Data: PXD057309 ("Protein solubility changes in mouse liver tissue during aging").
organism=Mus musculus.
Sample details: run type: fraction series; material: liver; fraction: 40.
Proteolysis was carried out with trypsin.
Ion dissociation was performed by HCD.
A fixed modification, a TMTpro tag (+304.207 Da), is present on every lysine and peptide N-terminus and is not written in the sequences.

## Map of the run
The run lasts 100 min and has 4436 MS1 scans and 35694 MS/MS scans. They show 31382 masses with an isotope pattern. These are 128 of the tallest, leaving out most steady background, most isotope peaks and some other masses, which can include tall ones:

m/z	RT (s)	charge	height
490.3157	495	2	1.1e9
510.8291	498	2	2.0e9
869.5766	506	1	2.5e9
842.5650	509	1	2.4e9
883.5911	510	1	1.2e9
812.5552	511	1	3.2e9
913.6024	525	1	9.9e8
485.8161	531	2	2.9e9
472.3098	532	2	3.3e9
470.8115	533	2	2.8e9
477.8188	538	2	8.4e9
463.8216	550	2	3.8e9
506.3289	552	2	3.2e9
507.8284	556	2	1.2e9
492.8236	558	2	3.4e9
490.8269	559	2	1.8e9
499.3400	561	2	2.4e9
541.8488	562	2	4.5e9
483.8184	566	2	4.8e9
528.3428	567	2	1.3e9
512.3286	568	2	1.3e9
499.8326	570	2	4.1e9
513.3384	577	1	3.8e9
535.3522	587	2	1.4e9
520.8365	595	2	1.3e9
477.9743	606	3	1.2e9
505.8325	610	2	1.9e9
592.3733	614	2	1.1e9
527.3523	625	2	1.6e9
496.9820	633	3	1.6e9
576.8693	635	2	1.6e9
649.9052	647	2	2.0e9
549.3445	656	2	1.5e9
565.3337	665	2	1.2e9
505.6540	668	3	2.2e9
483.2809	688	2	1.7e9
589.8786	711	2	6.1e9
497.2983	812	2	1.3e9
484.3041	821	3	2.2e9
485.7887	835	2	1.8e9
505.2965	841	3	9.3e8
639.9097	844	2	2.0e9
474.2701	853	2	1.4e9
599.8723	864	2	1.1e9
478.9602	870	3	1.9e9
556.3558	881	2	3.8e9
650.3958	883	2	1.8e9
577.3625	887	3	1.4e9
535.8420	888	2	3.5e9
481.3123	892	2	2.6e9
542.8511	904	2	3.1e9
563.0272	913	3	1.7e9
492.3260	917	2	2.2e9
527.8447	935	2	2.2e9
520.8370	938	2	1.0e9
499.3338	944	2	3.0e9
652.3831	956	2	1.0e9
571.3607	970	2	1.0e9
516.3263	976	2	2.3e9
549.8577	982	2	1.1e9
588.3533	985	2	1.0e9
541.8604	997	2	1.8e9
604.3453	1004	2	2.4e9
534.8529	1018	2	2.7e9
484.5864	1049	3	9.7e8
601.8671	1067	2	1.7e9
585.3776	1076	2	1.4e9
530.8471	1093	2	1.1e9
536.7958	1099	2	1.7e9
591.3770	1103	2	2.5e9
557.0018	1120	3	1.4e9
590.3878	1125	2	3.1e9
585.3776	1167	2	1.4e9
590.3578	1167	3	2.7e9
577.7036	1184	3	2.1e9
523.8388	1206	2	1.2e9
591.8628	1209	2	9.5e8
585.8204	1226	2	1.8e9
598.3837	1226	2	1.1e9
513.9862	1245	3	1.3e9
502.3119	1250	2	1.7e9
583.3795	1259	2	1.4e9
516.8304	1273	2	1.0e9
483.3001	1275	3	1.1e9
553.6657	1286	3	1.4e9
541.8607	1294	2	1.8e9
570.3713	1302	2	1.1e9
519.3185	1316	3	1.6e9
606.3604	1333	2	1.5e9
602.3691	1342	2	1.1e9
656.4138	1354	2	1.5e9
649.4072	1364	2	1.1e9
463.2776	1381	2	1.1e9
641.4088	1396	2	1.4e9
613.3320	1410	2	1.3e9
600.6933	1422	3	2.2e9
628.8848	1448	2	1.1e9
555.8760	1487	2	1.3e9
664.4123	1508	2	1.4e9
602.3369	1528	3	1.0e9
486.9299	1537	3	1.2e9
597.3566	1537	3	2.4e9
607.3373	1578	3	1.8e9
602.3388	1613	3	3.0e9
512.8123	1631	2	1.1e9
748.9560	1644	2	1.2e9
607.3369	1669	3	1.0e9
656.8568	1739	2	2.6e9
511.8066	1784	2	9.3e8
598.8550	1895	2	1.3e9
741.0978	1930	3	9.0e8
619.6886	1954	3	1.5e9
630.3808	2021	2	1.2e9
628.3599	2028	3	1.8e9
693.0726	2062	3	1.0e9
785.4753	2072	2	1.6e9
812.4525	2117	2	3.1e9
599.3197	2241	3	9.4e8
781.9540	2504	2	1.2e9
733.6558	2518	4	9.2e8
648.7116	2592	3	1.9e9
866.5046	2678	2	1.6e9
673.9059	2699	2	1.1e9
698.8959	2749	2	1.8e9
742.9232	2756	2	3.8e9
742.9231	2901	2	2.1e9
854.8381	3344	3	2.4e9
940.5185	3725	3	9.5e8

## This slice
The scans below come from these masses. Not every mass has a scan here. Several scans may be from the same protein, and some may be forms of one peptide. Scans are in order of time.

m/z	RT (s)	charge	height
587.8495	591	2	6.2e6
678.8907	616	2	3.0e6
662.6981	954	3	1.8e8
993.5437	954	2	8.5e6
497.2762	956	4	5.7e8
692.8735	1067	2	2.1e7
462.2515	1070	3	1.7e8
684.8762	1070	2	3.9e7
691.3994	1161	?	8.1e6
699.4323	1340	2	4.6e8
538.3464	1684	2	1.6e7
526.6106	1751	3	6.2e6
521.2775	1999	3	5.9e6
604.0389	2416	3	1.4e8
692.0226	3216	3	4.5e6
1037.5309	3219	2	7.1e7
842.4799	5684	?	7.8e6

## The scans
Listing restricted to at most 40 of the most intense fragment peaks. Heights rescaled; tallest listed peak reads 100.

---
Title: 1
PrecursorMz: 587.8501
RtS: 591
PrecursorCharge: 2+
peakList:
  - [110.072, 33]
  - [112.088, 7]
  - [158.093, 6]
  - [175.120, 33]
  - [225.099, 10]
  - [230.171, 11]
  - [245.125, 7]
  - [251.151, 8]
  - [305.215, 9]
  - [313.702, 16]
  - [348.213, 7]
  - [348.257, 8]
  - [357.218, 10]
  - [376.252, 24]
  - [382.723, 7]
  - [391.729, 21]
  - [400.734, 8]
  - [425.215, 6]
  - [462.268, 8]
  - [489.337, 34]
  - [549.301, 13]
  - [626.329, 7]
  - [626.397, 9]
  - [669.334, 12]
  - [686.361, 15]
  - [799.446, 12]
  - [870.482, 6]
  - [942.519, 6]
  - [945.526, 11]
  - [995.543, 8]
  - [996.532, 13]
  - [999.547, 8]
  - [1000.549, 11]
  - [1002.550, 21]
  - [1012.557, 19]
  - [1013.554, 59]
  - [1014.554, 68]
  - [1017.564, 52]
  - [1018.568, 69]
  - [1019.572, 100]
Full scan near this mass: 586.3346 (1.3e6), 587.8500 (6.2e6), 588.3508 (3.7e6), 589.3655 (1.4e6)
Peptide call: AIHSSLSR, confident, 99%
Source protein: Peroxisomal ATPase PEX1 (Pex1, Q5BL07)
Peak annotations: Imm-H = 110.072, Imm-R-NH3 = 112.088, y1-NH3+ = 158.093, y1+ = 175.120, y2-NH3+ = 245.125, intact tag = 305.215, b4-H2O++ = 348.213, a1+ = 348.257, b4++ = 357.218, b1+ = 376.252, b5-H2O++ = 391.729, b5++ = 400.734, int. IHSS = 425.215, y4+ = 462.268, b2+ = 489.337, y5+ = 549.301, b3+ = 626.397, y6-NH3+ = 669.334, y6+ = 686.361, y7+ = 799.446

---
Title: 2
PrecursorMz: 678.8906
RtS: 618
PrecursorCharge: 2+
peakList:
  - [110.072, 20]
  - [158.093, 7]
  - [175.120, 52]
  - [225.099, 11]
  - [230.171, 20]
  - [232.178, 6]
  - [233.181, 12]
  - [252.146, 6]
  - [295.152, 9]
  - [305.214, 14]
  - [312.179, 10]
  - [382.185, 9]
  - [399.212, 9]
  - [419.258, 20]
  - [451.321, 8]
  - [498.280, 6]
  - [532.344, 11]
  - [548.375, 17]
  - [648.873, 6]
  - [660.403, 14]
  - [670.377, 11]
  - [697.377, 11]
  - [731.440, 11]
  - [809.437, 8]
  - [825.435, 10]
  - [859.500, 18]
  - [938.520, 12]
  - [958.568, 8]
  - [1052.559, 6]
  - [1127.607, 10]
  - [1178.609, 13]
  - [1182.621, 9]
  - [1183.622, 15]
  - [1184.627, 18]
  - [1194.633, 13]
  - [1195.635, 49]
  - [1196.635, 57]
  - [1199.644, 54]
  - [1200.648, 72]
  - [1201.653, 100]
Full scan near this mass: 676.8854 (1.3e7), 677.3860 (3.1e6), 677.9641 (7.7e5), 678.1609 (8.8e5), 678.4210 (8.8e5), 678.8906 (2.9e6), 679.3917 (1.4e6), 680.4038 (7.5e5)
Peptide call: NLQAQVSHR, confident, 99%
Source protein: Peroxisomal acyl-coenzyme A oxidase 1 (Acox1, Q9R0H0)
Peak annotations: Imm-H = 110.072, y1-NH3+ = 158.093, y1+ = 175.120, y2-NH3+ = 295.152, intact tag = 305.214, y2+ = 312.179, y3-NH3+ = 382.185, y3+ = 399.212, b1+ = 419.258, y4+ = 498.280, b2+ = 532.344, b3+ = 660.403, p-NH3++ = 670.377, y6+ = 697.377, b4+ = 731.440, y7+ = 825.435, b5+ = 859.500, y8+ = 938.520, b6+ = 958.568

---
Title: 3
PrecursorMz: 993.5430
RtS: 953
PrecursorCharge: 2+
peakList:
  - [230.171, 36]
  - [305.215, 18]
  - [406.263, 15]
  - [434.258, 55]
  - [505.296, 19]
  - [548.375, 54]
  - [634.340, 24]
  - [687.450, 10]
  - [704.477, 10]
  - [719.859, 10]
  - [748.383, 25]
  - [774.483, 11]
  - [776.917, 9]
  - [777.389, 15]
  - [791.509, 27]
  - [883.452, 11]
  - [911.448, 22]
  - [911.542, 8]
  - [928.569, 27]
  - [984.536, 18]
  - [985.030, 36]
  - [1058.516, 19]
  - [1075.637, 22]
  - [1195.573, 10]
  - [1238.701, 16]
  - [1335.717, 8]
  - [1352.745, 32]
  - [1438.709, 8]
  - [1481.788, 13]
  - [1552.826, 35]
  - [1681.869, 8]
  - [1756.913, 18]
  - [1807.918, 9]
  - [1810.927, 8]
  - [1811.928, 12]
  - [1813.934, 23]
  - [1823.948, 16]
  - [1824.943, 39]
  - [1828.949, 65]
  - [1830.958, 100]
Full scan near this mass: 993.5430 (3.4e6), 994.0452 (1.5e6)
Peptide call: EAENYFHSRPK, confident, 99%
Source protein: Pyridoxine-5'-phosphate oxidase (Pnpo, Q91XF0)
Peak annotations: intact tag = 305.215, a1+ = 406.263, b1+ = 434.258, b2+ = 505.296, y2+ = 548.375, b3+ = 634.340, y3-NH3+ = 687.450, y3+ = 704.477, b9++ = 719.859, b4+ = 748.383, y4-NH3+ = 774.483, y10++ = 776.917, y4+ = 791.509, a5+ = 883.452, b5+ = 911.448, y5-NH3+ = 911.542, y5+ = 928.569, p-H2O++ = 984.536, p-NH3++ = 985.030, b6+ = 1058.516, y6+ = 1075.637, b7+ = 1195.573, y7+ = 1238.701, y8-NH3+ = 1335.717, y8+ = 1352.745, b9+ = 1438.709, y9+ = 1481.788, y10+ = 1552.826

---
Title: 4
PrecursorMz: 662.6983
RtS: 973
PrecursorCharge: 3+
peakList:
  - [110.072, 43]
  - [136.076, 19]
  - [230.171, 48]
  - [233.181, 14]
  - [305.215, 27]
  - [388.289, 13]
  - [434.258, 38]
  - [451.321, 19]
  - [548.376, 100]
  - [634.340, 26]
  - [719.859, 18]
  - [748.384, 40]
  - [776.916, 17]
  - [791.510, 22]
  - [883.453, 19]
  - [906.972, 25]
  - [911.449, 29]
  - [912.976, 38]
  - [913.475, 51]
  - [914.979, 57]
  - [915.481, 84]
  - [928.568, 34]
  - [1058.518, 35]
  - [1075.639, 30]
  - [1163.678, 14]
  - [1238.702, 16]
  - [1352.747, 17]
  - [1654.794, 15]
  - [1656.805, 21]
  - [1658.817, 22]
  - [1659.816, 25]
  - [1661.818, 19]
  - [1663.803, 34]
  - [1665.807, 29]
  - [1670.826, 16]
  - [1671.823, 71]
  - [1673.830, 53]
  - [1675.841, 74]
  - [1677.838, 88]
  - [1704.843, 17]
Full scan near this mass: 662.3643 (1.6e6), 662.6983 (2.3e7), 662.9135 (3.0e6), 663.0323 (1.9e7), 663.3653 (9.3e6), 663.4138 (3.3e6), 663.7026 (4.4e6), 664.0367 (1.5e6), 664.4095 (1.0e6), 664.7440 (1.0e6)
The same neutral mass as scan 3, at another charge and at about the same time. The peaks in common include scan 3's b9++, y2+, y4+, y5+, y6+, y7+, y8+ and y10++.
Peptide call: EAENYFHSRPK, confident, 99%
Source protein: Pyridoxine-5'-phosphate oxidase (Pnpo, Q91XF0)
Peak annotations: Imm-H = 110.072, Imm-Y = 136.076, intact tag = 305.215, b1+ = 434.258, y1+ = 451.321, y2+ = 548.376, b3+ = 634.340, b9++ = 719.859, b4+ = 748.384, y10++ = 776.916, y4+ = 791.510, a5+ = 883.453, b5+ = 911.449, y5+ = 928.568, b6+ = 1058.518, y6+ = 1075.639, y7+ = 1238.702, y8+ = 1352.747

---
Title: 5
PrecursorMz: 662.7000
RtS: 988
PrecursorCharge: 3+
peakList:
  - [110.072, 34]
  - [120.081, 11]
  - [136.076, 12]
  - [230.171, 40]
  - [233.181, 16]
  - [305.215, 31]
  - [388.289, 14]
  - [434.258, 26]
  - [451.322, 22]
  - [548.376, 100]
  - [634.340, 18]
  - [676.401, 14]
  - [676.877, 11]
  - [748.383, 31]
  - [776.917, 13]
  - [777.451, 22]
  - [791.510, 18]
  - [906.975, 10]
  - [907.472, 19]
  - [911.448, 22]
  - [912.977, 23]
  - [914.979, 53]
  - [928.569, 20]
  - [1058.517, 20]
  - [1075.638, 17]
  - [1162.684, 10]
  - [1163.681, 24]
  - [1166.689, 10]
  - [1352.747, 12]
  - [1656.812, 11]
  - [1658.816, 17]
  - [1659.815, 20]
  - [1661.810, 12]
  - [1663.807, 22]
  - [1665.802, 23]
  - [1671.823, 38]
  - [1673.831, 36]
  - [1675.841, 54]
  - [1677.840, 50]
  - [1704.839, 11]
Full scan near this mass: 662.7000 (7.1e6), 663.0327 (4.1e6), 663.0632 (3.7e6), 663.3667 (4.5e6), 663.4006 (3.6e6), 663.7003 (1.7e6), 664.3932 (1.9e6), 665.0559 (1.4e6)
The same precursor as scan 4 and at about the same time. Recurring here: that scan's b6+, y1+, y2+, y4+, y5+, y6+, y8+ and y10++.
Peptide call: EAENYFHSRPK, confident, 99%
Source protein: Pyridoxine-5'-phosphate oxidase (Pnpo, Q91XF0)
Peak annotations: Imm-H = 110.072, Imm-F = 120.081, Imm-Y = 136.076, intact tag = 305.215, b1+ = 434.258, y1+ = 451.322, y2+ = 548.376, b3+ = 634.340, y8++ = 676.877, b4+ = 748.383, y10++ = 776.917, y4+ = 791.510, b5+ = 911.448, y5+ = 928.569, b6+ = 1058.517, y6+ = 1075.638, y8+ = 1352.747

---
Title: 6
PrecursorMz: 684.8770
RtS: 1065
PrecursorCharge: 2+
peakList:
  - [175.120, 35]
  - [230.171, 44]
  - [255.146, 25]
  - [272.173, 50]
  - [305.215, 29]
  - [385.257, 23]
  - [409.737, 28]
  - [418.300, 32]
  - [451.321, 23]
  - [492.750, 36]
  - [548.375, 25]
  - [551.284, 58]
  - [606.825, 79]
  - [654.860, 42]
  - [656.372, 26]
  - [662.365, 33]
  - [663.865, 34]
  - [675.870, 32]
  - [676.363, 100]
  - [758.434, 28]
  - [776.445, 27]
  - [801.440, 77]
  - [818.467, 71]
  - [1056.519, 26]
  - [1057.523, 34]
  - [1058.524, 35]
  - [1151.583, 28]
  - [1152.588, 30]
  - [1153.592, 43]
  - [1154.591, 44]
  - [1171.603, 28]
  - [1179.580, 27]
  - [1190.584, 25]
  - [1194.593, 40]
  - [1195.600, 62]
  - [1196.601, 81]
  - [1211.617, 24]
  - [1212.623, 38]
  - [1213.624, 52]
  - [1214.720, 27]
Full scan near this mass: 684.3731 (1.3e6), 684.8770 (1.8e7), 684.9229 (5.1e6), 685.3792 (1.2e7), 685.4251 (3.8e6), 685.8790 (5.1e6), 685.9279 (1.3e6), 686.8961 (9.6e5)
Peptide call: MDNYRIPR, confident, 99%
Source protein: Peroxisomal acyl-coenzyme A oxidase 1 (Acox1, Q9R0H0)
Peak annotations: y1+ = 175.120, y2-NH3+ = 255.146, y2+ = 272.173, intact tag = 305.215, y3+ = 385.257, y6++ = 409.737, b5++ = 492.750, b2+ = 551.284, p-H2O++ = 675.870, p-NH3++ = 676.363, y6-NH3+ = 801.440, y6+ = 818.467

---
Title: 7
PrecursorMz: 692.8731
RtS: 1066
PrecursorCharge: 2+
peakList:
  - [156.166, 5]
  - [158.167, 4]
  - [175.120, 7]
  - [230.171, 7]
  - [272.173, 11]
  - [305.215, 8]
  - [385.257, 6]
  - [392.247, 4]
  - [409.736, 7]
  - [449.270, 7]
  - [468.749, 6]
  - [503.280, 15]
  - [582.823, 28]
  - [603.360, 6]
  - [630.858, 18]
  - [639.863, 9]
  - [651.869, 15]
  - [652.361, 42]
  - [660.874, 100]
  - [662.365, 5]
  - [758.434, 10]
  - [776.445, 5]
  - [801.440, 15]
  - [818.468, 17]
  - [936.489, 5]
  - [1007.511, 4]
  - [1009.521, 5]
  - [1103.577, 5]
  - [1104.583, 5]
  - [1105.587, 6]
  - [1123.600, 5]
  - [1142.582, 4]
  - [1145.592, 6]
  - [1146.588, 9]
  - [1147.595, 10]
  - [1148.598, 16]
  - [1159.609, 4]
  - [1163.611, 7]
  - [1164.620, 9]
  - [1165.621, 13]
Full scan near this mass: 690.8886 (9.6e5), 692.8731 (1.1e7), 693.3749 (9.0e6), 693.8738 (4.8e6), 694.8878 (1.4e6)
Compared with scan 6, this peptide measures about 15.99 Da heavier. The peaks in common include scan 6's y1+, y2+, y3+, y6+ and y6++.
Peptide call: M[Oxidation]DNYRIPR, probable, 90%
Source protein: Peroxisomal acyl-coenzyme A oxidase 1 (Acox1, Q9R0H0)
Peak annotations: y1+ = 175.120, y2+ = 272.173, intact tag = 305.215, y3+ = 385.257, y6++ = 409.736, b2-CH4SO+ = 503.280, p-CH4SO++ = 660.874, y6-NH3+ = 801.440, y6+ = 818.468, b5-CH4SO+ = 936.489

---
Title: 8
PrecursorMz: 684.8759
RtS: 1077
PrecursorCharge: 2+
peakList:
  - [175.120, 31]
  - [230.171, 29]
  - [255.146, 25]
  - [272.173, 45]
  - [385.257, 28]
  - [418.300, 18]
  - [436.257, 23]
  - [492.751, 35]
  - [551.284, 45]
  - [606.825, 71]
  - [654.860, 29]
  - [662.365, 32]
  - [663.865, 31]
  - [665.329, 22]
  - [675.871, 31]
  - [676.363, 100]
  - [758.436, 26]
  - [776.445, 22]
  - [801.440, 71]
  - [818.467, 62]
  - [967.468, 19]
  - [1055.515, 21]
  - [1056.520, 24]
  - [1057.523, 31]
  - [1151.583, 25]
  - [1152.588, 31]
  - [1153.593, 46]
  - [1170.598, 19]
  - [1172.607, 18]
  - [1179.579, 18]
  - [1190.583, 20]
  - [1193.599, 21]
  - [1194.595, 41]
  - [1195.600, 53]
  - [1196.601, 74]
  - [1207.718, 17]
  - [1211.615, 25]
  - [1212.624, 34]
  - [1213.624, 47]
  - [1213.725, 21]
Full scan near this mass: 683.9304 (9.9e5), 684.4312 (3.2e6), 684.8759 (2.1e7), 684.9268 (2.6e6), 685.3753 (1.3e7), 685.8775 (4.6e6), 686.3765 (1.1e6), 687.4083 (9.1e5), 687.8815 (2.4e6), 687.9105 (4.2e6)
The same precursor as scan 6 and at about the same time. Shared peaks include scan 6's b2+, b5++, y1+, y2+, y3+ and y6+.
Peptide call: MDNYRIPR, confident, 99%
Source protein: Peroxisomal acyl-coenzyme A oxidase 1 (Acox1, Q9R0H0)
Peak annotations: y1+ = 175.120, y2-NH3+ = 255.146, y2+ = 272.173, y3+ = 385.257, b1+ = 436.257, b5++ = 492.751, b2+ = 551.284, b3+ = 665.329, p-H2O++ = 675.871, p-NH3++ = 676.363, y6-NH3+ = 801.440, y6+ = 818.467, b5-NH3+ = 967.468

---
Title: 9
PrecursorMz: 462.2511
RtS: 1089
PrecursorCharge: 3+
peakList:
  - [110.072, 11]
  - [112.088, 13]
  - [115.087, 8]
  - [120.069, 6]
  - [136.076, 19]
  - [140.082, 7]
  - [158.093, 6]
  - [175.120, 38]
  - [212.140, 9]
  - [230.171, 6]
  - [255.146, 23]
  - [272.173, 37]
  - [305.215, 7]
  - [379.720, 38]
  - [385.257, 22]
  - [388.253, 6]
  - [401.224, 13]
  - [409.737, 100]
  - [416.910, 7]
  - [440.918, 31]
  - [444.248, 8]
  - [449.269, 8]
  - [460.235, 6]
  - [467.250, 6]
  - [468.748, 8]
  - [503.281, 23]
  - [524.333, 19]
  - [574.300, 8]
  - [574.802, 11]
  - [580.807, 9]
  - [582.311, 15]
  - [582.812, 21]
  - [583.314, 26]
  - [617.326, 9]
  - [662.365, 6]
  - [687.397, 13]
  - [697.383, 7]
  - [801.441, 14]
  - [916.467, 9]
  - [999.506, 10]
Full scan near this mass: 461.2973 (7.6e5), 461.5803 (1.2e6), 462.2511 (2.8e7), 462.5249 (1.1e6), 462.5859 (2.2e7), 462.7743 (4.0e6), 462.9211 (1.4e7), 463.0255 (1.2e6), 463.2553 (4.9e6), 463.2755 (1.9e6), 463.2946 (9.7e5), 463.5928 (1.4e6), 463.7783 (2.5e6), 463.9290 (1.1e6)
The same neutral mass as scan 7, at another charge and at about the same time. Recurring here: that scan's y1+, y2+, y3+ and y6++.
Peptide call: M[Oxidation]DNYRIPR, confident, 99%
Source protein: Peroxisomal acyl-coenzyme A oxidase 1 (Acox1, Q9R0H0)
Peak annotations: Imm-R-NH3 = 112.088, Imm-Y = 136.076, y1-NH3+ = 158.093, y1+ = 175.120, y2-NH3+ = 255.146, y2+ = 272.173, intact tag = 305.215, y3+ = 385.257, y6-NH3++ = 401.224, y6++ = 409.737, p-CH4SO+++ = 440.918, y7++ = 467.250, b2-CH4SO+ = 503.281, y4-NH3+ = 524.333, b3-CH4SO+ = 617.326, y5-NH3+ = 687.397, y6-NH3+ = 801.441, y7-NH3+ = 916.467

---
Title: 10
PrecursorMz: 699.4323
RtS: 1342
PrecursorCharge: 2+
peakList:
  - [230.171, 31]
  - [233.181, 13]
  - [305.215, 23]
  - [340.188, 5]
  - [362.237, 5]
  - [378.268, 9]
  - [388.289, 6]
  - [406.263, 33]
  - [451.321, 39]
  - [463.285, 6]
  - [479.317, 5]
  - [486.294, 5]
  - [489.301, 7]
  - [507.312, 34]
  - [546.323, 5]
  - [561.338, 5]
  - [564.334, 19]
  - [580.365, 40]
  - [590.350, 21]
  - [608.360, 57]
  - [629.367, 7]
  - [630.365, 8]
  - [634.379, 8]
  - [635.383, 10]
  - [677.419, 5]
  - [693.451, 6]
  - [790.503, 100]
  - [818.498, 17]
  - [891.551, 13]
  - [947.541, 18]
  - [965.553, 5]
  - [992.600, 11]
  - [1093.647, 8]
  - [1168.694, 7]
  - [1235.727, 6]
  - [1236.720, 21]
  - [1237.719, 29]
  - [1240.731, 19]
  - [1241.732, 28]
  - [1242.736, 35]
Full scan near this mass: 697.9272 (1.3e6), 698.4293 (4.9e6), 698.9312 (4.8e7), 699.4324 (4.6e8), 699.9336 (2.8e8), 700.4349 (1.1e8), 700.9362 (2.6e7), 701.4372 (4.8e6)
Peptide call: TTTPLEK, confident, 99%
Source protein: Histidine ammonia-lyase (Hal, P35492)
Peak annotations: intact tag = 305.215, int. PLE = 340.188, a1+ = 378.268, b1+ = 406.263, y1+ = 451.321, a2+ = 479.317, b2-H2O+ = 489.301, b2+ = 507.312, y2+ = 580.365, b3-H2O+ = 590.350, b3+ = 608.360, y3+ = 693.451, y4+ = 790.503, b5+ = 818.498, y5+ = 891.551, b6+ = 947.541, y6+ = 992.600

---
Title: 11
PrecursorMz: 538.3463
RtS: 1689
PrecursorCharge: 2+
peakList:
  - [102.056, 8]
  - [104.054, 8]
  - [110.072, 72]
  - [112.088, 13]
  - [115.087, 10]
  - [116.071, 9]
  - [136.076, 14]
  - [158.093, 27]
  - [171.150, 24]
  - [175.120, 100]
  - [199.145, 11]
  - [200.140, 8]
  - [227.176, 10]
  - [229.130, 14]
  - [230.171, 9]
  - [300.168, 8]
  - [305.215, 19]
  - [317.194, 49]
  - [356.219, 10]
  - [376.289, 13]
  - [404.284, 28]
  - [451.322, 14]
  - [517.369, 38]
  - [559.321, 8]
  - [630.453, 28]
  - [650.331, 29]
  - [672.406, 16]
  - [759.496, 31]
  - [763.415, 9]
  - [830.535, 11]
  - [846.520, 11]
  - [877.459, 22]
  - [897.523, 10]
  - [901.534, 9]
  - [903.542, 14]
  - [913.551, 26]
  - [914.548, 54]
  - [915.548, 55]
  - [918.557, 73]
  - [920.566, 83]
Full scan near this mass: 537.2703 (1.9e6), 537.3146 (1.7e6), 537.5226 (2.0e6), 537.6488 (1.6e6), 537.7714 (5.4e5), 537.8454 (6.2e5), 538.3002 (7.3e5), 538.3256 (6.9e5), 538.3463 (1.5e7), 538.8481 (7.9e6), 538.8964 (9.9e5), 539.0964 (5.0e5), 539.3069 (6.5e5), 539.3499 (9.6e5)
Peptide call: VLLEAAR, probable, 85% / VLIEAAR, unlikely, 15%
Leucine and isoleucine cannot be told apart here.
Source protein: 4-trimethylaminobutyraldehyde dehydrogenase (Aldh9a1, Q9JLJ2) (or a close relative)
Peak annotations for the first candidate: Imm-E = 102.056, Imm-R-NH3 = 112.088, y1-NH3+ = 158.093, y1+ = 175.120, y2-NH3+ = 229.130, y3-NH3+ = 300.168, intact tag = 305.215, y3+ = 317.194, int. LLE = 356.219, a1+ = 376.289, b1+ = 404.284, b2+ = 517.369, y5+ = 559.321, b3+ = 630.453, y6+ = 672.406, b4+ = 759.496, b5+ = 830.535

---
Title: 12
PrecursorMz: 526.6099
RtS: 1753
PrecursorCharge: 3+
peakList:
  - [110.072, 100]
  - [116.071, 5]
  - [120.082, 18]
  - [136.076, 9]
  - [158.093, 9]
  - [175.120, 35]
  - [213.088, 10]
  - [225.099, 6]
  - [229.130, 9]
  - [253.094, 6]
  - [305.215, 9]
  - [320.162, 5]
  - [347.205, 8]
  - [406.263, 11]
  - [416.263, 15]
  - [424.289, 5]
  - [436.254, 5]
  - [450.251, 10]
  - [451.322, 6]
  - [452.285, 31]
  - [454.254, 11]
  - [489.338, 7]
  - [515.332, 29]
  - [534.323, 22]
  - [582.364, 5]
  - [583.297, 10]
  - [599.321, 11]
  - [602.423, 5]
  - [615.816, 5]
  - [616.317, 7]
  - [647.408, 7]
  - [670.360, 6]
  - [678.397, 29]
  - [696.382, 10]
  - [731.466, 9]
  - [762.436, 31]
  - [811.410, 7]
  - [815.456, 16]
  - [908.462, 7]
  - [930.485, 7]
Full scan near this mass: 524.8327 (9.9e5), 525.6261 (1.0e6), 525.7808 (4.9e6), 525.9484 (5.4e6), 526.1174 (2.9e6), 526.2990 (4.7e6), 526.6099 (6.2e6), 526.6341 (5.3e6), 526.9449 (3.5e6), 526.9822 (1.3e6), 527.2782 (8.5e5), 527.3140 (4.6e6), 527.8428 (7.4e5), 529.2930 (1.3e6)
Peptide call: FM[Oxidation]APDIEAAHR, confident, 99%
Source protein: Histidine ammonia-lyase (Hal, P35492)
Peak annotations: Imm-H = 110.072, Imm-F = 120.082, y1-NH3+ = 158.093, y1+ = 175.120, int. PD = 213.088, intact tag = 305.215, a1+ = 424.289, b1+ = 452.285, y4+ = 454.254, y5+ = 583.297, b2+ = 599.321, b3+ = 670.360, y6+ = 696.382, y7+ = 811.410, y8+ = 908.462

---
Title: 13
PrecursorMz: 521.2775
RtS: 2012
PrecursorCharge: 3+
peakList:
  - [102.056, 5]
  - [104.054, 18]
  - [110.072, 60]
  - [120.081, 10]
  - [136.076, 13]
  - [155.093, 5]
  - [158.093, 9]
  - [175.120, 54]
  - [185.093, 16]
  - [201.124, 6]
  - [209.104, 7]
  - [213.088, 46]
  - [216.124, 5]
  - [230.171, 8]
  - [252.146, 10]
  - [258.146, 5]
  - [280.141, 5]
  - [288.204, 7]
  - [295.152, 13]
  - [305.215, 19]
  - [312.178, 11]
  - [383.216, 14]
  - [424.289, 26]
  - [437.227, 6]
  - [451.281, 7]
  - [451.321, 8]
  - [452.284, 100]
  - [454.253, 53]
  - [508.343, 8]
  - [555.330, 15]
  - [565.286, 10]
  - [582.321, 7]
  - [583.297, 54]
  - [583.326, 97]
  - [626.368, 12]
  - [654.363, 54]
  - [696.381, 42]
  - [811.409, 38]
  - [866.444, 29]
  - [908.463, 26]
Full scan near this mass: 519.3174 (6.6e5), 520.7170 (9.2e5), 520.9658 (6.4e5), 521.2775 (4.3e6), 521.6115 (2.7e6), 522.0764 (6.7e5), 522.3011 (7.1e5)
Relative to scan 12, this peptide measures about 16.00 Da lighter. Shared peaks include that scan's b1+, y1+, y4+, y5+, y6+, y7+ and y8+. Shifted by that mass: that scan's b2+ to 583.326, b3+ to 654.363.
Peptide call: FMAPDIEAAHR, confident, 99%
Source protein: Histidine ammonia-lyase (Hal, P35492)
Peak annotations: Imm-E = 102.056, Imm-M = 104.054, Imm-H = 110.072, Imm-F = 120.081, y1-NH3+ = 158.093, y1+ = 175.120, int. PD-CO = 185.093, int. AH = 209.104, int. PD = 213.088, int. AAH = 280.141, y2-NH3+ = 295.152, intact tag = 305.215, y2+ = 312.178, y3+ = 383.216, a1+ = 424.289, y4-NH3+ = 437.227, b1+ = 452.284, y4+ = 454.253, a2+ = 555.330, y5-H2O+ = 565.286, y5+ = 583.297, b2+ = 583.326, a3+ = 626.368, b3+ = 654.363, y6+ = 696.381, y7+ = 811.409, b5+ = 866.444, y8+ = 908.463

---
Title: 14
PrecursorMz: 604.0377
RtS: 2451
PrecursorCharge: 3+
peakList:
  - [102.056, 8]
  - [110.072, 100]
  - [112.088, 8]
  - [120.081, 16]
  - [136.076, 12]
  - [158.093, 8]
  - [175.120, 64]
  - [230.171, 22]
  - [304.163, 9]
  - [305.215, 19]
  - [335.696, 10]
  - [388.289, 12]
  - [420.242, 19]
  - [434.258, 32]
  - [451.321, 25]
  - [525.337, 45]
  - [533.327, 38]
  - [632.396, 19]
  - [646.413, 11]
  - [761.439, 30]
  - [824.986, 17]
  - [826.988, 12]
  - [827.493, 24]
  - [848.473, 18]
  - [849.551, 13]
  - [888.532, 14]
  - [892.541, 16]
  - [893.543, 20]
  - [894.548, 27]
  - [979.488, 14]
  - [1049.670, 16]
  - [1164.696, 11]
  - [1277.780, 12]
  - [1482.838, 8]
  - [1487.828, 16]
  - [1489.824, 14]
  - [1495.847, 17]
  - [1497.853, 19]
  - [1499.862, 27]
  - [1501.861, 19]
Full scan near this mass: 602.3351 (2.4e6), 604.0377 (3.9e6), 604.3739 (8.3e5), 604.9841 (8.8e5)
Peptide call: EVIDSIIKER, confident, 99%
Source protein: Histidine ammonia-lyase (Hal, P35492)
Peak annotations: Imm-E = 102.056, Imm-R-NH3 = 112.088, y1-NH3+ = 158.093, y1+ = 175.120, y2+ = 304.163, intact tag = 305.215, b1+ = 434.258, y6++ = 525.337, b2+ = 533.327, b3+ = 646.413, b4+ = 761.439, b5+ = 848.473, y4+ = 849.551, y6+ = 1049.670, y7+ = 1164.696, y8+ = 1277.780

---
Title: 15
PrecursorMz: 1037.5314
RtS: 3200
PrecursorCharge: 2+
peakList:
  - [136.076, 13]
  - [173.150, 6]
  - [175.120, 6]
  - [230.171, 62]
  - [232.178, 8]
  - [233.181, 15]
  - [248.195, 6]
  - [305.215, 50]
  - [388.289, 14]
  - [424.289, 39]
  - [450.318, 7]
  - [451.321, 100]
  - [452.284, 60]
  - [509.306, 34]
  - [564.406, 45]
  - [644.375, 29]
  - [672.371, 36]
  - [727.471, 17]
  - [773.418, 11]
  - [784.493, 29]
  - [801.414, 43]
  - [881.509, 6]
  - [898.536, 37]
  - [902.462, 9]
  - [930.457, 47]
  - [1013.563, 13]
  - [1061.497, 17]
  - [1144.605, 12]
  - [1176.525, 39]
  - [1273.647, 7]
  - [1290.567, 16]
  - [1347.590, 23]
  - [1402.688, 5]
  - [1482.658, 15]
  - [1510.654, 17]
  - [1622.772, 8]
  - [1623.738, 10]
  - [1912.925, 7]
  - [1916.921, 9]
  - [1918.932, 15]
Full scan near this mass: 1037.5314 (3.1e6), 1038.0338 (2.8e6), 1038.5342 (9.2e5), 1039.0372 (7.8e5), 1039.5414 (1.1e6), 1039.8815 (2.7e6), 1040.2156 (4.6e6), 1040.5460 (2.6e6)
Peptide call: FGYEEMDNGYLK, confident, 99%
Source protein: Peroxisomal acyl-coenzyme A oxidase 1 (Acox1, Q9R0H0)
Peak annotations: Imm-Y = 136.076, intact tag = 305.215, a1+ = 424.289, y1+ = 451.321, b1+ = 452.284, b2+ = 509.306, y2+ = 564.406, a3+ = 644.375, b3+ = 672.371, y3+ = 727.471, a4+ = 773.418, y4+ = 784.493, b4+ = 801.414, y5-NH3+ = 881.509, y5+ = 898.536, a5+ = 902.462, b5+ = 930.457, y6+ = 1013.563, b6+ = 1061.497, y7+ = 1144.605, b7+ = 1176.525, y8+ = 1273.647, b8+ = 1290.567, b9+ = 1347.590, y9+ = 1402.688, a10+ = 1482.658, b10+ = 1510.654, y11+ = 1622.772, b11+ = 1623.738

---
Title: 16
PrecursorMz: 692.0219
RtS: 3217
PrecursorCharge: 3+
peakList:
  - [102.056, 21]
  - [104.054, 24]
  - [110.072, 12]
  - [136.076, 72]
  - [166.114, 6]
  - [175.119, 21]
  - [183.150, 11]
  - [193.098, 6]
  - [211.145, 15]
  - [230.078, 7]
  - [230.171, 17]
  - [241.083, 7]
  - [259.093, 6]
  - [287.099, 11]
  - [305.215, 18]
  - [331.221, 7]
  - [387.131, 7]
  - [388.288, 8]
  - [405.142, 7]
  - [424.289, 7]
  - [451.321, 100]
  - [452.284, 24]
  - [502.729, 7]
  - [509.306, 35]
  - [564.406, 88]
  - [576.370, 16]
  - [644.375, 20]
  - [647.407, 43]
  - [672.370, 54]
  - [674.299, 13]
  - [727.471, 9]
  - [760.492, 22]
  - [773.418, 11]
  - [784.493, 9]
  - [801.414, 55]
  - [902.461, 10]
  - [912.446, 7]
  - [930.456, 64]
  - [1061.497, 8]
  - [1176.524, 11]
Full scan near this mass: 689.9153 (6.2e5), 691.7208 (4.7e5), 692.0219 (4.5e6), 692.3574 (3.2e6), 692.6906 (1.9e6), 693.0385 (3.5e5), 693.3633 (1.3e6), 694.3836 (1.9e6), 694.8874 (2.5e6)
The same neutral mass as scan 15, at another charge and at about the same time. The peaks in common include that scan's b4+, b5+, b6+, b7+, y1+, y2+, y3+ and y4+.
Peptide call: FGYEEMDNGYLK, confident, 99%
Source protein: Peroxisomal acyl-coenzyme A oxidase 1 (Acox1, Q9R0H0)
Peak annotations: Imm-E = 102.056, Imm-M = 104.054, Imm-Y = 136.076, int. DN = 230.078, int. EE-H2O = 241.083, int. EE = 259.093, int. DNG = 287.099, intact tag = 305.215, a1+ = 424.289, y1+ = 451.321, b1+ = 452.284, b2+ = 509.306, y2+ = 564.406, a3+ = 644.375, b3+ = 672.370, y3+ = 727.471, a4+ = 773.418, y4+ = 784.493, b4+ = 801.414, a5+ = 902.461, b5-H2O+ = 912.446, b5+ = 930.456, b6+ = 1061.497, b7+ = 1176.524

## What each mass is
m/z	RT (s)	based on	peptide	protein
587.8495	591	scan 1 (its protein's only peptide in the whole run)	AIHSSLSR	Pex1 (rests on one peptide)
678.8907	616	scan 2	NLQAQVSHR	Acox1
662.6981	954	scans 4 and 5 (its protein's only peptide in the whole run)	EAENYFHSRPK	Pnpo (rests on one peptide)
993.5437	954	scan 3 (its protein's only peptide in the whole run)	EAENYFHSRPK	Pnpo (rests on one peptide)
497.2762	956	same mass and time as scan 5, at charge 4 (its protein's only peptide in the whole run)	EAENYFHSRPK	Pnpo (rests on one peptide)
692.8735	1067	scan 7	M[Oxidation]DNYRIPR	Acox1
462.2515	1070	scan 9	M[Oxidation]DNYRIPR	Acox1
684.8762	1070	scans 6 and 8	MDNYRIPR	Acox1
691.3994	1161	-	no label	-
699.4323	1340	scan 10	TTTPLEK	Hal
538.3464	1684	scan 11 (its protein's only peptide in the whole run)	VLLEAAR	Aldh9a1 (or a close relative) (rests on one peptide)
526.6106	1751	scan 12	FM[Oxidation]APDIEAAHR	Hal
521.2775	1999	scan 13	FMAPDIEAAHR	Hal
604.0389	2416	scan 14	EVIDSIIKER	Hal
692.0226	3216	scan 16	FGYEEMDNGYLK	Acox1
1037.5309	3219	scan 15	FGYEEMDNGYLK	Acox1
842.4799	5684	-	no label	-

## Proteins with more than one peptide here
- Scans 2, 6, 7, 8, 9, 15 and 16: 3 peptides of Peroxisomal acyl-coenzyme A oxidase 1 (Acox1, Q9R0H0). These scans cover residues 230-249 and 501-509 of its 661 residues.
- Scans 10, 12, 13 and 14: 3 peptides of Histidine ammonia-lyase (Hal, P35492). These scans cover residues 151-160, 572-578 and 595-605 of its 657 residues.